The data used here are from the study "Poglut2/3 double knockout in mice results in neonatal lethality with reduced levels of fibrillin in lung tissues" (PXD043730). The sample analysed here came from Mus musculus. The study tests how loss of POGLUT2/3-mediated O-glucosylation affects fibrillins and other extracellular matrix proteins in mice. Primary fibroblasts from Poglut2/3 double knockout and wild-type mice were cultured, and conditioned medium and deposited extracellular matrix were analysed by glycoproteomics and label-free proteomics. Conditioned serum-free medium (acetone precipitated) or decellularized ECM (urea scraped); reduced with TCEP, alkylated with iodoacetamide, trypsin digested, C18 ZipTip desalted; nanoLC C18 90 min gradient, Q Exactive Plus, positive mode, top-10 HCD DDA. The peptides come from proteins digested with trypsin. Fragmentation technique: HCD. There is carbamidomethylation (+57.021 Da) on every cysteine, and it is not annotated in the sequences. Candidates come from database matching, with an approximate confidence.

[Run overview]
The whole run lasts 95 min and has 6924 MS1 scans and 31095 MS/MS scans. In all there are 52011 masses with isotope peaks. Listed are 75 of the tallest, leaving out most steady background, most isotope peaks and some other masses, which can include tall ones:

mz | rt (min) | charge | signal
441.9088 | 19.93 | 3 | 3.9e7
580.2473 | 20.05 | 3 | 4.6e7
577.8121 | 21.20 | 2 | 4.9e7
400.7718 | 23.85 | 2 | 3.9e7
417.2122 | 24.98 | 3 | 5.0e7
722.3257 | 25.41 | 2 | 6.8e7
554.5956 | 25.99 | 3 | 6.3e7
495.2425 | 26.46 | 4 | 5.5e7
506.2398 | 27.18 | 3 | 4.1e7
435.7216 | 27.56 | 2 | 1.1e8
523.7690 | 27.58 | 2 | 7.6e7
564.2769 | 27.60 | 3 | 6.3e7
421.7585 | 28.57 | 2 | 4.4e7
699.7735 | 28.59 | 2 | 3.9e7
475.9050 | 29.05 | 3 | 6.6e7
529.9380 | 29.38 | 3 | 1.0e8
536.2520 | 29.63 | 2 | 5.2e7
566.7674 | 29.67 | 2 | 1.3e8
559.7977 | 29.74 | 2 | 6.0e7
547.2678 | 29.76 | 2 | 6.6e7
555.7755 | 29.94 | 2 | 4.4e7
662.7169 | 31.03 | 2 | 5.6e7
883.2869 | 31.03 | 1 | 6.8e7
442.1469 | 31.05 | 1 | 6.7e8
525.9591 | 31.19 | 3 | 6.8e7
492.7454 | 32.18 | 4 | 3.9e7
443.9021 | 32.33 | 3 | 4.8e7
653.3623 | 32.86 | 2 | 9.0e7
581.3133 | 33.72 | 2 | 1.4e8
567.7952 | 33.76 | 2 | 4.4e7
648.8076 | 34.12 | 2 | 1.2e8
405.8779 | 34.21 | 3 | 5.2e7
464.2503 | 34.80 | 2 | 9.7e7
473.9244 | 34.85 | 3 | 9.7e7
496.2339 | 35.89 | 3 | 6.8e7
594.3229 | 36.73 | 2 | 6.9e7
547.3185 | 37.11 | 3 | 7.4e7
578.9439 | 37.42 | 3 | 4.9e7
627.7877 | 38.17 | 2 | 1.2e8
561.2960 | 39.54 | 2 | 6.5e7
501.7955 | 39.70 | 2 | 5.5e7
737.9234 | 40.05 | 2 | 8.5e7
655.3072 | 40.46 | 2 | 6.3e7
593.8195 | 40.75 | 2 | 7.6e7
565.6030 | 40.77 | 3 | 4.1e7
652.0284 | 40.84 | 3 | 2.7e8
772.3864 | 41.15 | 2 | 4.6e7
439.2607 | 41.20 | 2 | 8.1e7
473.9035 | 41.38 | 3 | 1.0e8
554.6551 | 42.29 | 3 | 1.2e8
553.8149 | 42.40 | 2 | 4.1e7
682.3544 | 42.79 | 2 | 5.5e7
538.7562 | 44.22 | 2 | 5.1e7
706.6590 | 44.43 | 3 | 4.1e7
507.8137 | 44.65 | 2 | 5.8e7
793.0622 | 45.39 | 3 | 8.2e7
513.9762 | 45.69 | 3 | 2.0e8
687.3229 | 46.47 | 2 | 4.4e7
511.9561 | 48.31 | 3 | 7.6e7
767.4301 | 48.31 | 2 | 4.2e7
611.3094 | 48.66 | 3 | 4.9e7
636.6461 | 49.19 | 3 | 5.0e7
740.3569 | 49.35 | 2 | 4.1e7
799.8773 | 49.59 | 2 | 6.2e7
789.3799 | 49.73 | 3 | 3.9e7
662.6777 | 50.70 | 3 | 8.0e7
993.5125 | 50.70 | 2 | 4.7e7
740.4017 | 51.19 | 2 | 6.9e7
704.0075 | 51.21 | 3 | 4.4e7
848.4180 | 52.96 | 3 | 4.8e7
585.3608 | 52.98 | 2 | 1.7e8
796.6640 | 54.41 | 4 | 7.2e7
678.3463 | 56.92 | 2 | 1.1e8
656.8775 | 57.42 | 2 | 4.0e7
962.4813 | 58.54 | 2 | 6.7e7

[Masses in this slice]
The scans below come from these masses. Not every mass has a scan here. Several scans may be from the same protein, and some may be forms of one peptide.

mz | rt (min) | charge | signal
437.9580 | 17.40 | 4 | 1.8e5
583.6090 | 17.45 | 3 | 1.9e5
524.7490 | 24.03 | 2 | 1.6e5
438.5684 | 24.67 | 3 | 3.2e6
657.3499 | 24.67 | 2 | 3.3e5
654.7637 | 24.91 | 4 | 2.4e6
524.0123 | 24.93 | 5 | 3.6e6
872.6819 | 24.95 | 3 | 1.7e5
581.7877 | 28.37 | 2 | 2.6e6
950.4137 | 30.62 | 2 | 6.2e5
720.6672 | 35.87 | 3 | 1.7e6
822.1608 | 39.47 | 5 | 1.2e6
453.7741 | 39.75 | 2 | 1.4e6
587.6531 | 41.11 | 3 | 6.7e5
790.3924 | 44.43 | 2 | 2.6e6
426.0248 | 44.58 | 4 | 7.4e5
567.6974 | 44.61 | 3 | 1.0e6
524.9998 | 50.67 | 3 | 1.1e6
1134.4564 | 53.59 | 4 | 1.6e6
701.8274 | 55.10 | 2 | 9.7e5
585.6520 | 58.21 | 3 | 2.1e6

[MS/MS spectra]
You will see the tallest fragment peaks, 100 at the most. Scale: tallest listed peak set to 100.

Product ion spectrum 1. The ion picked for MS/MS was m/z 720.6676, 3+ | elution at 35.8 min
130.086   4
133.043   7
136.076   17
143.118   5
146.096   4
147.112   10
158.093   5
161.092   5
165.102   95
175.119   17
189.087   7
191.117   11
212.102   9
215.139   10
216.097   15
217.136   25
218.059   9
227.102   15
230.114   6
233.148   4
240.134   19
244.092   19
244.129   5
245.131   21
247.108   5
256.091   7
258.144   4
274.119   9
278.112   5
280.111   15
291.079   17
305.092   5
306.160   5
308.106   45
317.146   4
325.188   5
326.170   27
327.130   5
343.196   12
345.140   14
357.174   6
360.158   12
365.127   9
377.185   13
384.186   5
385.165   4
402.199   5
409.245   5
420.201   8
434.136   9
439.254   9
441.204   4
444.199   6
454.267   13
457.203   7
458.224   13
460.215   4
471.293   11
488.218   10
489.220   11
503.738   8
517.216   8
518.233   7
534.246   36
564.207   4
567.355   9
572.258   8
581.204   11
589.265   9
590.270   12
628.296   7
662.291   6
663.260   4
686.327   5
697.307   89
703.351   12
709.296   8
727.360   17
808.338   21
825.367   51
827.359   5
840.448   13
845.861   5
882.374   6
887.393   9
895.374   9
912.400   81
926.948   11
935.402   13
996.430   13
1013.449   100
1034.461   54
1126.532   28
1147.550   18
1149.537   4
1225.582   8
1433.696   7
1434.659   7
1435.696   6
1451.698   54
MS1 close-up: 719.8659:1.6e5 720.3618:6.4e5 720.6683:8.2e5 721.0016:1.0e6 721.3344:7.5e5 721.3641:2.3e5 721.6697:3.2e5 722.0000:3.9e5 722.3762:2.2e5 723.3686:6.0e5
Assignment: FCGSEKPEVITSQYNNMR
How sure: 99%
Protein: Bone morphogenetic protein 1 (Bmp1, P98063)
Fragment annotation: Imm-C(cam) 133.043, Imm-Y 136.076, y1-NH3 158.093, int TS-CO 161.092, y1 175.119, int TS 189.087, int IT 215.139, int SQ 216.097, int CG 218.059, int PE 227.102, int EK-H2O 240.134, int EK 258.144, int YN 278.112, a2 280.111, int CGS 305.092, y2 306.160, b2 308.106, int TSQ 317.146, int PEV 326.170, b3 365.127, int GSEK 402.199, y3 420.201, int CGSE 434.136, int PEVI 439.254, int KPEV 454.267, y4-NH3 517.216, y4 534.246, b5 581.204, y5 697.307, b6 709.296, y6-NH3 808.338, y6 825.367, y7-NH3 895.374, y7 912.400, y16++ 926.948, b8 935.402, y8-NH3 996.430, y8 1013.449, b9 1034.461, y9 1126.532, b10 1147.550, y12-H2O 1433.696, y12-NH3 1434.659, y12 1451.698

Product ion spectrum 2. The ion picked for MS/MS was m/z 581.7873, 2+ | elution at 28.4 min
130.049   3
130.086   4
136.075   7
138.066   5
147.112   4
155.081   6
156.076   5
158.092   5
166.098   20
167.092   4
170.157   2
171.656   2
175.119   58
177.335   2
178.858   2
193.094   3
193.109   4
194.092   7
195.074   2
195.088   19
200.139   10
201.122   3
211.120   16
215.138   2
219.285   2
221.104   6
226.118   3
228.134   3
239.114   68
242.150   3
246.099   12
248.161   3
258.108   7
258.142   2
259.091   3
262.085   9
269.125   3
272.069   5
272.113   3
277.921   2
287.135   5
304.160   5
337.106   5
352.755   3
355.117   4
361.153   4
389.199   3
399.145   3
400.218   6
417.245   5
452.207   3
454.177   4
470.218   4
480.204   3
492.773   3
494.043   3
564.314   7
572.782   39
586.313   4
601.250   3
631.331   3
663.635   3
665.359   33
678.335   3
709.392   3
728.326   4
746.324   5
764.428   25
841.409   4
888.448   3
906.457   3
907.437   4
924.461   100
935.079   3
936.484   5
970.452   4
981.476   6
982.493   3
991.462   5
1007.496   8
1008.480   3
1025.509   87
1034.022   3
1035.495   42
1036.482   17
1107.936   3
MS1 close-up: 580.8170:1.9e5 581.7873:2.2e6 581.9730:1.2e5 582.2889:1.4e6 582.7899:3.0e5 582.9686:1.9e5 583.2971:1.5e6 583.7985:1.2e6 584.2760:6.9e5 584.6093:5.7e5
Assignment: HTCVTFLER
How sure: 99%
Protein: Bone morphogenetic protein 1 (Bmp1, P98063)
Fragment annotation: y1-NH3 158.092, y1 175.119, int VT 201.122, a2 211.120, b2-H2O 221.104, b2 239.114, int TC 262.085, y2-NH3 287.135, y2 304.160, int TCV 361.153, b3 399.145, y3-NH3 400.218, y3 417.245, b4-H2O 480.204, y4 564.314, parent-H2O++ 572.782, y5 665.359, b6-H2O 728.326, b6 746.324, y6 764.428, b7-H2O 841.409, y7-H2O 906.457, y7-NH3 907.437, y7 924.461, b8-H2O 970.452, y8-H2O 1007.496, y8-NH3 1008.480, y8 1025.509

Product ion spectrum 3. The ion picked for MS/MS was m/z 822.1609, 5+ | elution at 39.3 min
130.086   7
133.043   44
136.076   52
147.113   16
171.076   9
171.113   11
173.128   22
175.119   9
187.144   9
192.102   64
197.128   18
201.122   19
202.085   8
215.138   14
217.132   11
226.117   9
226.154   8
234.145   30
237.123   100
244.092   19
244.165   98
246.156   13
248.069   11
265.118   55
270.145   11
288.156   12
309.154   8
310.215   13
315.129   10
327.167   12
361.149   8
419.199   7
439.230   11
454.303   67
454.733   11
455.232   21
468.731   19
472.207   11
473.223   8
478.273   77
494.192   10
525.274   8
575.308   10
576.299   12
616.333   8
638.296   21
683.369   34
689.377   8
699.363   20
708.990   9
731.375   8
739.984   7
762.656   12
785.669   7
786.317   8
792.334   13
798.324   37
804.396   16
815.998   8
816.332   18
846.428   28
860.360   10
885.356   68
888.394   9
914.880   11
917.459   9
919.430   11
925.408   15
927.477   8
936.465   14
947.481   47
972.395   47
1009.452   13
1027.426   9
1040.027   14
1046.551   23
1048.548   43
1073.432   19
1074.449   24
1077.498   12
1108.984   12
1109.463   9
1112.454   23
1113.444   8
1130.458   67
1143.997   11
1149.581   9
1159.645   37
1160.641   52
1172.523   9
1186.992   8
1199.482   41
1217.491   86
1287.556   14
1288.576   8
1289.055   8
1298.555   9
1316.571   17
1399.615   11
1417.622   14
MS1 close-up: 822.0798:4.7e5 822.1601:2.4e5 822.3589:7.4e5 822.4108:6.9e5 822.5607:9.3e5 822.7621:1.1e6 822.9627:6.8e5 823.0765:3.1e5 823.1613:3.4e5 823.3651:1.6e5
Assignment: ITSHHLDGSCQTHGHCPAGYSCLLTVSGTSSCCPFSK
How sure: 99%
Protein: Progranulin (Grn, P28798)
Fragment annotation: y1-NH3 130.086, Imm-C(cam) 133.043, Imm-Y 136.076, y1 147.113, a2 187.144, b2-H2O 197.128, b2 215.138, int PAG 226.117, y2 234.145, int TVS-H2O 270.145, int TVS 288.156, b4 439.230, y4 478.273, b5 576.299, y5 638.296, b6 689.377, y6 798.324, b7 804.396, y7 885.356, b16++ 914.880, y8 972.395, b19++ 1027.426, y9 1073.432, b20++ 1108.984, y10-H2O 1112.454, y10-NH3 1113.444, y10 1130.458, y11-H2O 1199.482, y11 1217.491, y23++ 1288.576, b23++ 1289.055, y12-H2O 1298.555, y12 1316.571, y13-H2O 1399.615, y13 1417.622

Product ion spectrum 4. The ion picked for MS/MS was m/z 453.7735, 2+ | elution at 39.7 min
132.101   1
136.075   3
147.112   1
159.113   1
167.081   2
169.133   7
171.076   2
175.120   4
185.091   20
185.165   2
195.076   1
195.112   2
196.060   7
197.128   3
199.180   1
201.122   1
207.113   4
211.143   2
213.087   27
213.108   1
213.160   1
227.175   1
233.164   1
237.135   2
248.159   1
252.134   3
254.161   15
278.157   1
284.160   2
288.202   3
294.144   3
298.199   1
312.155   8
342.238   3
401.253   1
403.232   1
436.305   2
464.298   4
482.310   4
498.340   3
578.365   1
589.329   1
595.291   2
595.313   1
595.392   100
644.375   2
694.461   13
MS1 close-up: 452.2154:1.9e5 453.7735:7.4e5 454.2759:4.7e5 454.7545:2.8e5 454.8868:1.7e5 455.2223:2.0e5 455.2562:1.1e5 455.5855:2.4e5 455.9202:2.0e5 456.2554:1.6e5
Assignment: DPVPRPLL
How sure: 99%
Protein: Progranulin (Grn, P28798)
Fragment annotation: y1 132.101, int PV-CO 169.133, a2 185.091, b2-H2O 195.076, int PV 197.128, int PL 211.143, b2 213.087, y2-H2O 227.175, int PR 254.161, a3 284.160, b3-H2O 294.144, y5++ 298.199, b3 312.155, y3 342.238, int PRPL 464.298, y4 498.340, y5-NH3 578.365, y5 595.392, y6 694.461

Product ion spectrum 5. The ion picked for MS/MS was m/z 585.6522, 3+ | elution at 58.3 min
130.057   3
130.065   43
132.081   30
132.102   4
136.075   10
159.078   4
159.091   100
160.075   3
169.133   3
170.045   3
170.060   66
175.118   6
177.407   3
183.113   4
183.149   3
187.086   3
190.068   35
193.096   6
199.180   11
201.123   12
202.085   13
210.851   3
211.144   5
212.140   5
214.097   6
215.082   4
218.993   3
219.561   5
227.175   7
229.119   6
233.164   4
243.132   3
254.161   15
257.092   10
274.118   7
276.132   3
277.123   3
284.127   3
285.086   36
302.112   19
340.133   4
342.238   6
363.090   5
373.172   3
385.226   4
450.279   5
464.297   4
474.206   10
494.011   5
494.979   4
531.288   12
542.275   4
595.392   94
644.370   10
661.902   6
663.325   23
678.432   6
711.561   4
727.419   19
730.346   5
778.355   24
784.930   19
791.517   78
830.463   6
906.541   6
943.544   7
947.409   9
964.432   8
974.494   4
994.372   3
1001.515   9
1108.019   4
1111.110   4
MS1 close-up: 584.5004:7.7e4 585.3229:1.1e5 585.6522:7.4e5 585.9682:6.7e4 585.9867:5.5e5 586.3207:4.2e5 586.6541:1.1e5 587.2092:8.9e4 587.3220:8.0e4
Relative to scan 4, this peptide measures about 848.40 Da heavier. Shared peaks include scan 4's y1, y3 and y5.
Assignment: WDMFLRDPVPRPLL
How sure: 99%
Protein: Progranulin (Grn, P28798)
Fragment annotation: y1 132.102, Imm-W 159.091, int PL-CO 183.149, int PL 211.144, y2-H2O 227.175, int PR 254.161, a2 274.118, b2 302.112, y3 342.238, int PVPR 450.279, int PRPL 464.297, b7-NH3++ 474.206, y5 595.392, y11++ 661.902, y12++ 727.419, y13++ 784.930, y7 791.517, y8 906.541, b7-NH3 947.409, b7 964.432

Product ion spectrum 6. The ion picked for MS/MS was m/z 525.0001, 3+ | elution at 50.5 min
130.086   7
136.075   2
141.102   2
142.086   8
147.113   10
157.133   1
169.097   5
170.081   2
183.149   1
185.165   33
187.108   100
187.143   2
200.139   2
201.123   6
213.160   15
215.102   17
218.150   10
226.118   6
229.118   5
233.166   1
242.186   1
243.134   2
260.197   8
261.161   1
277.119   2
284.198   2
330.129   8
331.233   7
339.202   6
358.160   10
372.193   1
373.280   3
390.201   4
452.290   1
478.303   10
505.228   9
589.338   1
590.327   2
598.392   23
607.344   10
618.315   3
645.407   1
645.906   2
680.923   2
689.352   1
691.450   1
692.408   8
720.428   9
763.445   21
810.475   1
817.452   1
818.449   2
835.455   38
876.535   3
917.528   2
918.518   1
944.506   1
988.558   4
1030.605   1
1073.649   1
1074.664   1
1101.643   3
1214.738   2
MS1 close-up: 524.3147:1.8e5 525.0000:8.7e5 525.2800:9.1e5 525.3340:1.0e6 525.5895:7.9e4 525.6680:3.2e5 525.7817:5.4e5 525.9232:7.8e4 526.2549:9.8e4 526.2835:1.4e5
Assignment: VIAPLRLPDPQILK
How sure: 99%
Protein: Progranulin (Grn, P28798)
Fragment annotation: y1-NH3 130.086, y1 147.113, a2 185.165, y3++ 187.143, b2 213.160, y2-H2O 242.186, y2 260.197, b3 284.198, int PQI 339.202, y3 373.280, int PQIL 452.290, y5 598.392, y11++ 645.407, y11++ isotope 645.906, y12++ 680.923, int PLRLPD 692.408, y7 810.475
Likely interfering peptide: DVDLEFLAK [z=2] - b2 215.102, y2 218.150, b3 330.129, y3 331.233, y4 478.303, y5 607.344, y6 720.428, y7 835.455

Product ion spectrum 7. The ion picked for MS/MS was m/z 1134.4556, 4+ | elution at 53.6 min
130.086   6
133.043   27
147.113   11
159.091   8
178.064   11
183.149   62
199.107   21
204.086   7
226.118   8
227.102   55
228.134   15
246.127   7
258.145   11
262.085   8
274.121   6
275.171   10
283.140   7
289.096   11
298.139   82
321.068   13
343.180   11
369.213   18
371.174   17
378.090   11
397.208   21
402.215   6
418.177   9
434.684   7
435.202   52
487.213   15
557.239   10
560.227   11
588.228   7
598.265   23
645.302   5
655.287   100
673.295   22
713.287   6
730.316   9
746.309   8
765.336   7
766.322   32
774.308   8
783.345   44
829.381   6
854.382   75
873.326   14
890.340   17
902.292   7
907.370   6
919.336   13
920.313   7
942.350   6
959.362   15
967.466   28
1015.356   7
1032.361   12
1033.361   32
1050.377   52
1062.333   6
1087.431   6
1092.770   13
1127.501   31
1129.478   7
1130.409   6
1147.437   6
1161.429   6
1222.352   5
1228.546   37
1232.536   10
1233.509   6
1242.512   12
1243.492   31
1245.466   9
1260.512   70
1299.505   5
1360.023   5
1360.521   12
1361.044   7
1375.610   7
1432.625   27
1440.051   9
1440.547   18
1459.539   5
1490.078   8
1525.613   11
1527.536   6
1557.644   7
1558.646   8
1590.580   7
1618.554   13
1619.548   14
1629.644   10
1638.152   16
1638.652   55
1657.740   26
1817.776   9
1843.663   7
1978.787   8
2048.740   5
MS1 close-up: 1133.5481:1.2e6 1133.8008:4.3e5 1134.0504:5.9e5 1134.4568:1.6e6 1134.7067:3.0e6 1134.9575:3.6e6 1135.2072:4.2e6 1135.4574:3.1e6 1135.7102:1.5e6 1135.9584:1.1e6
Assignment: LNSGDWGCCPIPEAVCCSDNQHCCPQGFTCLAQGYCQK
How sure: 99%
Protein: Progranulin (Grn, P28798)
Fragment annotation: y1-NH3 130.086, Imm-C(cam) 133.043, y1 147.113, Imm-W 159.091, int PE-CO 199.107, int PQ 226.118, int PE 227.102, b2 228.134, int CL-CO 246.127, y2-NH3 258.145, int TC 262.085, int CL 274.121, y2 275.171, int PQG 283.140, int CQ 289.096, b3-NH3 298.139, int CC 321.068, int CPI 371.174, int GCC 378.090, int PEAV 397.208, y3-NH3 418.177, y3 435.202, b5 487.213, int PEAVC 557.239, y4 598.265, a6 645.302, y5 655.287, b6 673.295, b7-NH3 713.287, b7 730.316, y6-NH3 766.322, y6 783.345, y14++ 829.381, y7 854.382, b8-NH3 873.326, b8 890.340, y8 967.466, b9-H2O 1032.361, b9 1050.377, y9 1127.501, b10-NH3 1130.409, b10 1147.437, y10 1228.546, b11-H2O 1242.512, b11-NH3 1243.492, b11 1260.512, y22++ 1360.023, y22++ isotope 1360.521, y11 1375.610, y12 1432.625, y23++ 1440.051, y23++ isotope 1440.547, b14 1557.644, b14 isotope 1558.646, y27-NH3++ 1629.644, y27++ 1638.152, y27++ isotope 1638.652, y14 1657.740, y15 1817.776

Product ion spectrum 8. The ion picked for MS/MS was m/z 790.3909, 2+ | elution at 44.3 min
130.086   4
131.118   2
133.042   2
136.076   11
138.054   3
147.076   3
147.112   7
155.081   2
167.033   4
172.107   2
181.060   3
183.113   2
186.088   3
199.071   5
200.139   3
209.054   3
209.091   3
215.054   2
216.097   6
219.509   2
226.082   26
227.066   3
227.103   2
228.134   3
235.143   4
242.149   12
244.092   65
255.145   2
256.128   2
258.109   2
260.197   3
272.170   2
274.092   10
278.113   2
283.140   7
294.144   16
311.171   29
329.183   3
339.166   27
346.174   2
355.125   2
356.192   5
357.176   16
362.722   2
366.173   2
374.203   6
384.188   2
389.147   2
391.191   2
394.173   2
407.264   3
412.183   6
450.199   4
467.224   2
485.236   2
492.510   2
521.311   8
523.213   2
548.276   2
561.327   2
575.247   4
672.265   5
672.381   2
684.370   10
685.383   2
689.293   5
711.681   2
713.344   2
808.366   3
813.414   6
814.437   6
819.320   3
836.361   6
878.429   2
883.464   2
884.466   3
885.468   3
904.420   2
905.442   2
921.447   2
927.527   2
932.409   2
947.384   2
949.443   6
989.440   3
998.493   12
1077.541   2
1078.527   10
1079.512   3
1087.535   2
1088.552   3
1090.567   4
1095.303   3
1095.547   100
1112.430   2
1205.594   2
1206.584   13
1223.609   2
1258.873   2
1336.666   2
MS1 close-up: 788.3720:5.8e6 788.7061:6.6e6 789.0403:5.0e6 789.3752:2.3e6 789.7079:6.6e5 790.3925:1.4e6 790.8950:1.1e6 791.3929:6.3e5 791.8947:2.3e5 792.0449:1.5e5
Assignment: ENIQPGQEYNFLK
How sure: 99%
Protein: Bone morphogenetic protein 1 (Bmp1, P98063) (or a close relative)
Fragment annotation: y1-NH3 130.086, Imm-Y 136.076, y1 147.112, int PG 155.081, int GQ 186.088, int NI-CO 200.139, a2 216.097, b2-H2O 226.082, b2-NH3 227.066, int NI 228.134, int IQ 242.149, b2 244.092, int QE 258.109, y2 260.197, int YN 278.113, int QPG 283.140, a3 329.183, b3-H2O 339.166, int NIQ 356.192, b3 357.176, y3 407.264, int PGQE 412.183, b4-H2O 467.224, b4 485.236, y4 521.311, y9++ 548.276, int PGQEY 575.247, y5 684.370, int PGQEYN 689.293, y6 813.414, y8 998.493, y9-H2O 1077.541, y9-NH3 1078.527, y9 1095.547, y10-H2O 1205.594, y10-NH3 1206.584, y10 1223.609

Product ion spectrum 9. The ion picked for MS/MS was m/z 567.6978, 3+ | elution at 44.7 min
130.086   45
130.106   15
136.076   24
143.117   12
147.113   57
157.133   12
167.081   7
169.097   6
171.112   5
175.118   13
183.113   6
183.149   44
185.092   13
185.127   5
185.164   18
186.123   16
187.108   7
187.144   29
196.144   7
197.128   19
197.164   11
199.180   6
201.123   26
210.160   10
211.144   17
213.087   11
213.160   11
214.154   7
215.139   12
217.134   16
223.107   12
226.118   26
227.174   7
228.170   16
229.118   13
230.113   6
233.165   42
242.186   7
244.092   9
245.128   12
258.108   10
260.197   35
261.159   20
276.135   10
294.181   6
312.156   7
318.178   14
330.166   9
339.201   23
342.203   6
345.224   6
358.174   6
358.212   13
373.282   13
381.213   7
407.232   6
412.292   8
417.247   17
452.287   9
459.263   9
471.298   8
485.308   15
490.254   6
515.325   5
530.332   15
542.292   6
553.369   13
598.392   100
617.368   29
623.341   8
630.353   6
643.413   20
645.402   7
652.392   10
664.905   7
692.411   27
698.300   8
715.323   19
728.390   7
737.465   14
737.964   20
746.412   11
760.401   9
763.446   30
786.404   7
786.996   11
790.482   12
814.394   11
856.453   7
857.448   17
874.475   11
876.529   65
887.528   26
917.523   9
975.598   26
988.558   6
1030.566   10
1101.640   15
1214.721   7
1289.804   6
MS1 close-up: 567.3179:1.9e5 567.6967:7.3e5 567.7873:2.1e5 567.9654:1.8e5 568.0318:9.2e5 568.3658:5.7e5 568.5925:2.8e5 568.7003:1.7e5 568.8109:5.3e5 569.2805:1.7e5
Against scan 6, this peptide measures about 128.09 Da heavier. Recurring here: that scan's y1, y2, y3, y3++, y5 and y11++. Shifted by that mass: that scan's b3 to 412.292 (b4 here).
Assignment: KVIAPLRLPDPQILK
How sure: 99%
Protein: Progranulin (Grn, P28798)
Fragment annotation: y1-NH3 130.086, y1 147.113, y3++ 187.144, b2-H2O 210.160, b2-NH3 211.144, b2 228.170, y2-H2O 242.186, y2 260.197, int PQI 339.201, y3 373.282, b4 412.292, int PQIL 452.287, y5 598.392, y11++ 645.402, b12++ 664.905, int PLRLPD 692.411, y13++ 737.465, y13++ isotope 737.964, y14++ 786.996, y11 1289.804

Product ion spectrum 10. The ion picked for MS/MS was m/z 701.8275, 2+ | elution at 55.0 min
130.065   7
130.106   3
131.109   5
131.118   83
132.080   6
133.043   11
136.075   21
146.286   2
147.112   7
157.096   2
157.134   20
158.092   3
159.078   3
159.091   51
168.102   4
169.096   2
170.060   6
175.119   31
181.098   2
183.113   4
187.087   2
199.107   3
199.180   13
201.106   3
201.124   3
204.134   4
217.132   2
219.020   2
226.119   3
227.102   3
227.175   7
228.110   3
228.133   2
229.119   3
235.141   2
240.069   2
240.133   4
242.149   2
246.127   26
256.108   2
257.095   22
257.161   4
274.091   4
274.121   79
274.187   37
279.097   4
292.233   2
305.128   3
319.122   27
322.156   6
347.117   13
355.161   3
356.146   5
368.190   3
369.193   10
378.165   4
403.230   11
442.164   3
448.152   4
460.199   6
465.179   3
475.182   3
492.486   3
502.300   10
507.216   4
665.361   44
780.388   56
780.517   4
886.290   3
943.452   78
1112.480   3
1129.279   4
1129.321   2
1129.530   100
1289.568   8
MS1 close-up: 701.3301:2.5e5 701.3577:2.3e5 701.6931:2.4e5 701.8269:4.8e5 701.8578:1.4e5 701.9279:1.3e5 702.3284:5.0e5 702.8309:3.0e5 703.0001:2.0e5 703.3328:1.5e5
Assignment: LCWYDYVEVR
How sure: 99%
Protein: Bone morphogenetic protein 1 (Bmp1, P98063)
Fragment annotation: Imm-C(cam) 133.043, Imm-Y 136.075, y1-NH3 158.092, Imm-W 159.091, y1 175.119, int VE-CO 201.124, int VE 229.119, a2 246.127, b2-H2O 256.108, y2-NH3 257.161, b2 274.121, y2 274.187, int YD 279.097, int CW-CO 319.122, int CW 347.117, int DYV 378.165, y3 403.230, int YDY 442.164, b3 460.199, int WYD 465.179, y4 502.300, y5 665.361, y6 780.388, y7 943.452, y8 1129.530, y9 1289.568

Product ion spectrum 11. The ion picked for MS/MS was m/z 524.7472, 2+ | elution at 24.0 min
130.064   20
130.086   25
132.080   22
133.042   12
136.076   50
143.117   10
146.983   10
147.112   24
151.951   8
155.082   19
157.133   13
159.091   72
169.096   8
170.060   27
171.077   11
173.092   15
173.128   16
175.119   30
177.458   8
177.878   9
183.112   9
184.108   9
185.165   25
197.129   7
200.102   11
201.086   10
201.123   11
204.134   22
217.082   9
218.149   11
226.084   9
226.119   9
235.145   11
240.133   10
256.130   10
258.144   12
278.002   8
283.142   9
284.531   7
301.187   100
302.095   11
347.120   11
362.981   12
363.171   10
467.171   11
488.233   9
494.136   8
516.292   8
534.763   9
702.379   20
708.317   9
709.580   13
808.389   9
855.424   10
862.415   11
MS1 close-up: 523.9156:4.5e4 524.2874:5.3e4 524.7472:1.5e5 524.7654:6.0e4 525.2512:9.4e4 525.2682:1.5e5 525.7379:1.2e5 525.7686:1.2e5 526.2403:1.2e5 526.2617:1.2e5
Assignment: WCGSGTVPGK
How sure: 99%
Protein: Platelet-derived growth factor C (Pdgfc, Q8CI19)
Fragment annotation: y1-NH3 130.086, Imm-C(cam) 133.042, y1 147.112, Imm-W 159.091, y2 204.134, int GTV-H2O 240.133, int GTV 258.144, y3 301.187, b2 347.120, y8 702.379, y9 862.415

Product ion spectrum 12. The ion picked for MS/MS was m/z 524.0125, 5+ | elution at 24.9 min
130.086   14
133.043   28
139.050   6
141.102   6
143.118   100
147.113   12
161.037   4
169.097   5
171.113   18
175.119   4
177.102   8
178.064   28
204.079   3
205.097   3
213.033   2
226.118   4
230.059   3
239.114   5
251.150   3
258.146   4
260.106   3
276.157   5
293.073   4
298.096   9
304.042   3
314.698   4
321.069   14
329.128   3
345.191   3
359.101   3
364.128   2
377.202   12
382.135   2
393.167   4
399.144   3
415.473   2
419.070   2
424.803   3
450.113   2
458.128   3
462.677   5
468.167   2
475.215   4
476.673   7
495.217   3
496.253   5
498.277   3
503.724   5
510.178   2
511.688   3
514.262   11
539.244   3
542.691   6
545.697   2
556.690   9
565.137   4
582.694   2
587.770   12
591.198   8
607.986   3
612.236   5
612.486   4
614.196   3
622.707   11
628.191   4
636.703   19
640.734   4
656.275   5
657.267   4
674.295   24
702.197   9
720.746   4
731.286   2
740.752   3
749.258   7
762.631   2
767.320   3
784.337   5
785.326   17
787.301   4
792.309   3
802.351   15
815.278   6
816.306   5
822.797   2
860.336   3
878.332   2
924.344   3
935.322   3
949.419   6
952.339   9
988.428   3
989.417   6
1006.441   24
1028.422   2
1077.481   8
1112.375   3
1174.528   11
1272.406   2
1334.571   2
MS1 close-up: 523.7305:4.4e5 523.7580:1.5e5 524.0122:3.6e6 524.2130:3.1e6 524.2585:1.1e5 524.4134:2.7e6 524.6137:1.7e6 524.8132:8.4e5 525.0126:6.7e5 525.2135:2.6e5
Assignment: AVCCEDHIHCCPAGFQCHTEK
How sure: 99%
Protein: Progranulin (Grn, P28798)
Fragment annotation: y1-NH3 130.086, Imm-C(cam) 133.043, int PA-CO 141.102, a2 143.118, y1 147.113, int PA 169.097, b2 171.113, int GF-CO 177.102, int GF 205.097, int PAG 226.118, int HT 239.114, int HI 251.150, y2-H2O 258.146, int VC 260.106, y2 276.157, int CC-CO 293.073, int HC 298.096, int CC 321.069, int CPA 329.128, int EDH-H2O 364.128, y3 377.202, int EDH 382.135, y6-NH3++ 393.167, int CHT 399.144, int CCE 450.113, int HCC 458.128, y7++ 475.215, y8-NH3++ 495.217, y4-H2O 496.253, y8++ 503.724, y4 514.262, y9++ 539.244, int CCED 565.137, y10++ 587.770, y5-H2O 656.275, y5-NH3 657.267, y5 674.295, y18+++ 762.631, y6-H2O 784.337, y6-NH3 785.326, y6 802.351, y7 949.419, y8-H2O 988.428, y8-NH3 989.417, y8 1006.441, y9 1077.481, y10 1174.528, y11 1334.571

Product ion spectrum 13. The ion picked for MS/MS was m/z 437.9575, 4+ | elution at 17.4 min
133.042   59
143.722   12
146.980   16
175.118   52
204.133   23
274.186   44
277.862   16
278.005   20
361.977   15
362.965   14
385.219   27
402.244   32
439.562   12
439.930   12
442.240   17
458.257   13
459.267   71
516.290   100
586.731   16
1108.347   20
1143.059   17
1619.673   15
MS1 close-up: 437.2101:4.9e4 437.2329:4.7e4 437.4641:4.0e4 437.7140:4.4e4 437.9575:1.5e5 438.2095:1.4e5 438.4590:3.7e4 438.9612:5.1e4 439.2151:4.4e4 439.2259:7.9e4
Assignment: KGFQASHSTECGGQVR
How sure: 90%
Protein: Bone morphogenetic protein 1 (Bmp1, P98063)
Fragment annotation: Imm-C(cam) 133.042, y1 175.118, y2 274.186, y3-NH3 385.219, y3 402.244, y4-NH3 442.240, y4 459.267, y5 516.290

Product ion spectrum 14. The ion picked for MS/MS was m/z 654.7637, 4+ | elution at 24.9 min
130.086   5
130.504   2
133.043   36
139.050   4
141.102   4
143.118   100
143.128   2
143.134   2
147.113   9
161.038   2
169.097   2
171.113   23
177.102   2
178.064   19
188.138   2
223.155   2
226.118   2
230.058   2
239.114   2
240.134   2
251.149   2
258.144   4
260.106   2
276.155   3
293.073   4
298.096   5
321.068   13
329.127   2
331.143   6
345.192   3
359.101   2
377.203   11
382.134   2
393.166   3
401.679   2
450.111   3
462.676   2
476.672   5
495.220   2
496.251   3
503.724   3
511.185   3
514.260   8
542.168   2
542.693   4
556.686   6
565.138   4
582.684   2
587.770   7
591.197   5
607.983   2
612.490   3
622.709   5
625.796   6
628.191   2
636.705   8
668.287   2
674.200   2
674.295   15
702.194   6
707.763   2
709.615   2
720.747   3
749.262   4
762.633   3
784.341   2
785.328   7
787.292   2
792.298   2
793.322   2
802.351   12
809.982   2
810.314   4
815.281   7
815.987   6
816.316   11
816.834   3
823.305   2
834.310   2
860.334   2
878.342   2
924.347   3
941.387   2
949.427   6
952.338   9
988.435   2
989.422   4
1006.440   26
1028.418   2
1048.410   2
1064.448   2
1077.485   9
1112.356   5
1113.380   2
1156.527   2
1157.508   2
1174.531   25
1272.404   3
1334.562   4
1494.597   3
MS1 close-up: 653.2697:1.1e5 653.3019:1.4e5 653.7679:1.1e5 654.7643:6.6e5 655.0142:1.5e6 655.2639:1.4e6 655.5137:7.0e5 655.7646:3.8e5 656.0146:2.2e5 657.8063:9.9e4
The same neutral mass as scan 12, in a different charge state and at about the same time. Recurring here: scan 12's y7, y8, y8++, y9, y10, y10++, y11 and y18+++.
Assignment: AVCCEDHIHCCPAGFQCHTEK
How sure: 99%
Protein: Progranulin (Grn, P28798)
Fragment annotation: y1-NH3 130.086, Imm-C(cam) 133.043, int PA-CO 141.102, a2 143.118, y1 147.113, int PA 169.097, b2 171.113, int HI-CO 223.155, int PAG 226.118, int HT 239.114, int HI 251.149, y2-H2O 258.144, int VC 260.106, y2 276.155, int CC-CO 293.073, int HC 298.096, int CC 321.068, int CPA 329.127, b3 331.143, y3 377.203, int EDH 382.134, y6-NH3++ 393.166, y6++ 401.679, int CCE 450.111, int EDHI 495.220, y4-H2O 496.251, y8++ 503.724, y4 514.260, int CEDH 542.168, int CCED 565.138, y10++ 587.770, y5 674.295, y18+++ 762.633, y6-H2O 784.341, y6-NH3 785.328, y6 802.351, y19+++ 815.987, y19+++ isotope 816.316, b14++ 834.310, y7 949.427, y8-H2O 988.435, y8-NH3 989.422, y8 1006.440, y9 1077.485, y10-H2O 1156.527, y10-NH3 1157.508, y10 1174.531, y11 1334.562, y12 1494.597

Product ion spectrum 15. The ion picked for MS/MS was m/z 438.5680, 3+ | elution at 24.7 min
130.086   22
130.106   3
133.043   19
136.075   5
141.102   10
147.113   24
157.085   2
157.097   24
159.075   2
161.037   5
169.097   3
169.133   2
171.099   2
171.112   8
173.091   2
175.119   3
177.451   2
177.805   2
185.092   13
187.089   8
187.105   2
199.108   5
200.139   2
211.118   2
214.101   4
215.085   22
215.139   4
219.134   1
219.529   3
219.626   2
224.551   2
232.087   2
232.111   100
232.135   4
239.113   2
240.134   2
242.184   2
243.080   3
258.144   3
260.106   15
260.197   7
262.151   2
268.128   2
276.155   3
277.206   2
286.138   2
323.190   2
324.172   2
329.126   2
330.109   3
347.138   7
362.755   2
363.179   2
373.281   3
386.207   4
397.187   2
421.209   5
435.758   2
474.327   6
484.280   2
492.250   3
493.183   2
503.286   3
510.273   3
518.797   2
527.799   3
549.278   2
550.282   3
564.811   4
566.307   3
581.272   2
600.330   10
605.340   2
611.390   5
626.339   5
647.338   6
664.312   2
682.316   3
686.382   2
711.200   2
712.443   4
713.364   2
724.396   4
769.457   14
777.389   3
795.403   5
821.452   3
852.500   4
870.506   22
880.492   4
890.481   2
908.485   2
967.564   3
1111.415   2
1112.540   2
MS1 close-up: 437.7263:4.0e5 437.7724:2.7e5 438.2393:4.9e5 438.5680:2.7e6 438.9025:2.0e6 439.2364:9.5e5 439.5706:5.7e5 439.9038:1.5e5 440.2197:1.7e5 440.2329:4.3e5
Assignment: CVSPTGTHTLLK
How sure: 99%
Protein: Progranulin (Grn, P28798)
Fragment annotation: y1-NH3 130.086, a1 133.043, y1 147.113, int SP-CO 157.097, int TG 159.075, int PT-CO 171.112, int SP 185.092, int PT 199.108, int TH-CO 211.118, int TL 215.139, a2 232.111, int TH 239.113, y2-H2O 242.184, b2 260.106, y2 260.197, int SPT-H2O 268.128, int SPT 286.138, y9+++ 323.190, b3-H2O 329.126, b3 347.138, y3 373.281, y8++ 435.758, y4 474.327, y9++ 484.280, y10-H2O++ 518.797, y10++ 527.799, y5 611.390, y6 712.443, y7 769.457, y8-H2O 852.500, y8 870.506, y9 967.564

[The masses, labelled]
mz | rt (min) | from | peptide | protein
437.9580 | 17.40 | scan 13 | KGFQASHSTECGGQVR | Bmp1
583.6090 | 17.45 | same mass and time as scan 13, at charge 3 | KGFQASHSTECGGQVR | Bmp1
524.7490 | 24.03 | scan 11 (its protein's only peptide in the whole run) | WCGSGTVPGK | Pdgfc (rests on one peptide)
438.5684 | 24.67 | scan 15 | CVSPTGTHTLLK | Grn
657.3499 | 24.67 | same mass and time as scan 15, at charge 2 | CVSPTGTHTLLK | Grn
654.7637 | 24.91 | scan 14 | AVCCEDHIHCCPAGFQCHTEK | Grn
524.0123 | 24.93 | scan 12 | AVCCEDHIHCCPAGFQCHTEK | Grn
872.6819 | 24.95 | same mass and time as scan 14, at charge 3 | AVCCEDHIHCCPAGFQCHTEK | Grn
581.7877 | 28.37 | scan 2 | HTCVTFLER | Bmp1
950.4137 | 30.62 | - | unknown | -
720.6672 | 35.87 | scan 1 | FCGSEKPEVITSQYNNMR | Bmp1
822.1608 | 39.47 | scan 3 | ITSHHLDGSCQTHGHCPAGYSCLLTVSGTSSCCPFSK | Grn
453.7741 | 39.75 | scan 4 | DPVPRPLL | Grn
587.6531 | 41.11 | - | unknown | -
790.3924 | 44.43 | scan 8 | ENIQPGQEYNFLK | Bmp1 (or a close relative)
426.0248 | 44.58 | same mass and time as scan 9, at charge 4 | KVIAPLRLPDPQILK | Grn
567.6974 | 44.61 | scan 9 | KVIAPLRLPDPQILK | Grn
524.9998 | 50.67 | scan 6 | VIAPLRLPDPQILK | Grn
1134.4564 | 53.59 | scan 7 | LNSGDWGCCPIPEAVCCSDNQHCCPQGFTCLAQGYCQK | Grn
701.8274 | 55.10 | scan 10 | LCWYDYVEVR | Bmp1
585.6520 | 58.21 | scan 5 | WDMFLRDPVPRPLL | Grn

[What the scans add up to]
- Scans 1, 2, 8, 10 and 13: 5 peptides of Bone morphogenetic protein 1 (Bmp1, P98063). These scans cover residues 166-174, 244-256, 379-388, 670-687 and 855-870 of its 991 residues. 1 of the peptides could also come from a close relative.
- Scans 3, 4, 5, 6, 7, 9, 12, 14 and 15: 8 peptides of Progranulin (Grn, P28798). These scans cover residues 52-88, 177-188, 310-330, 345-359, 379-416 and 576-589 of its 589 residues.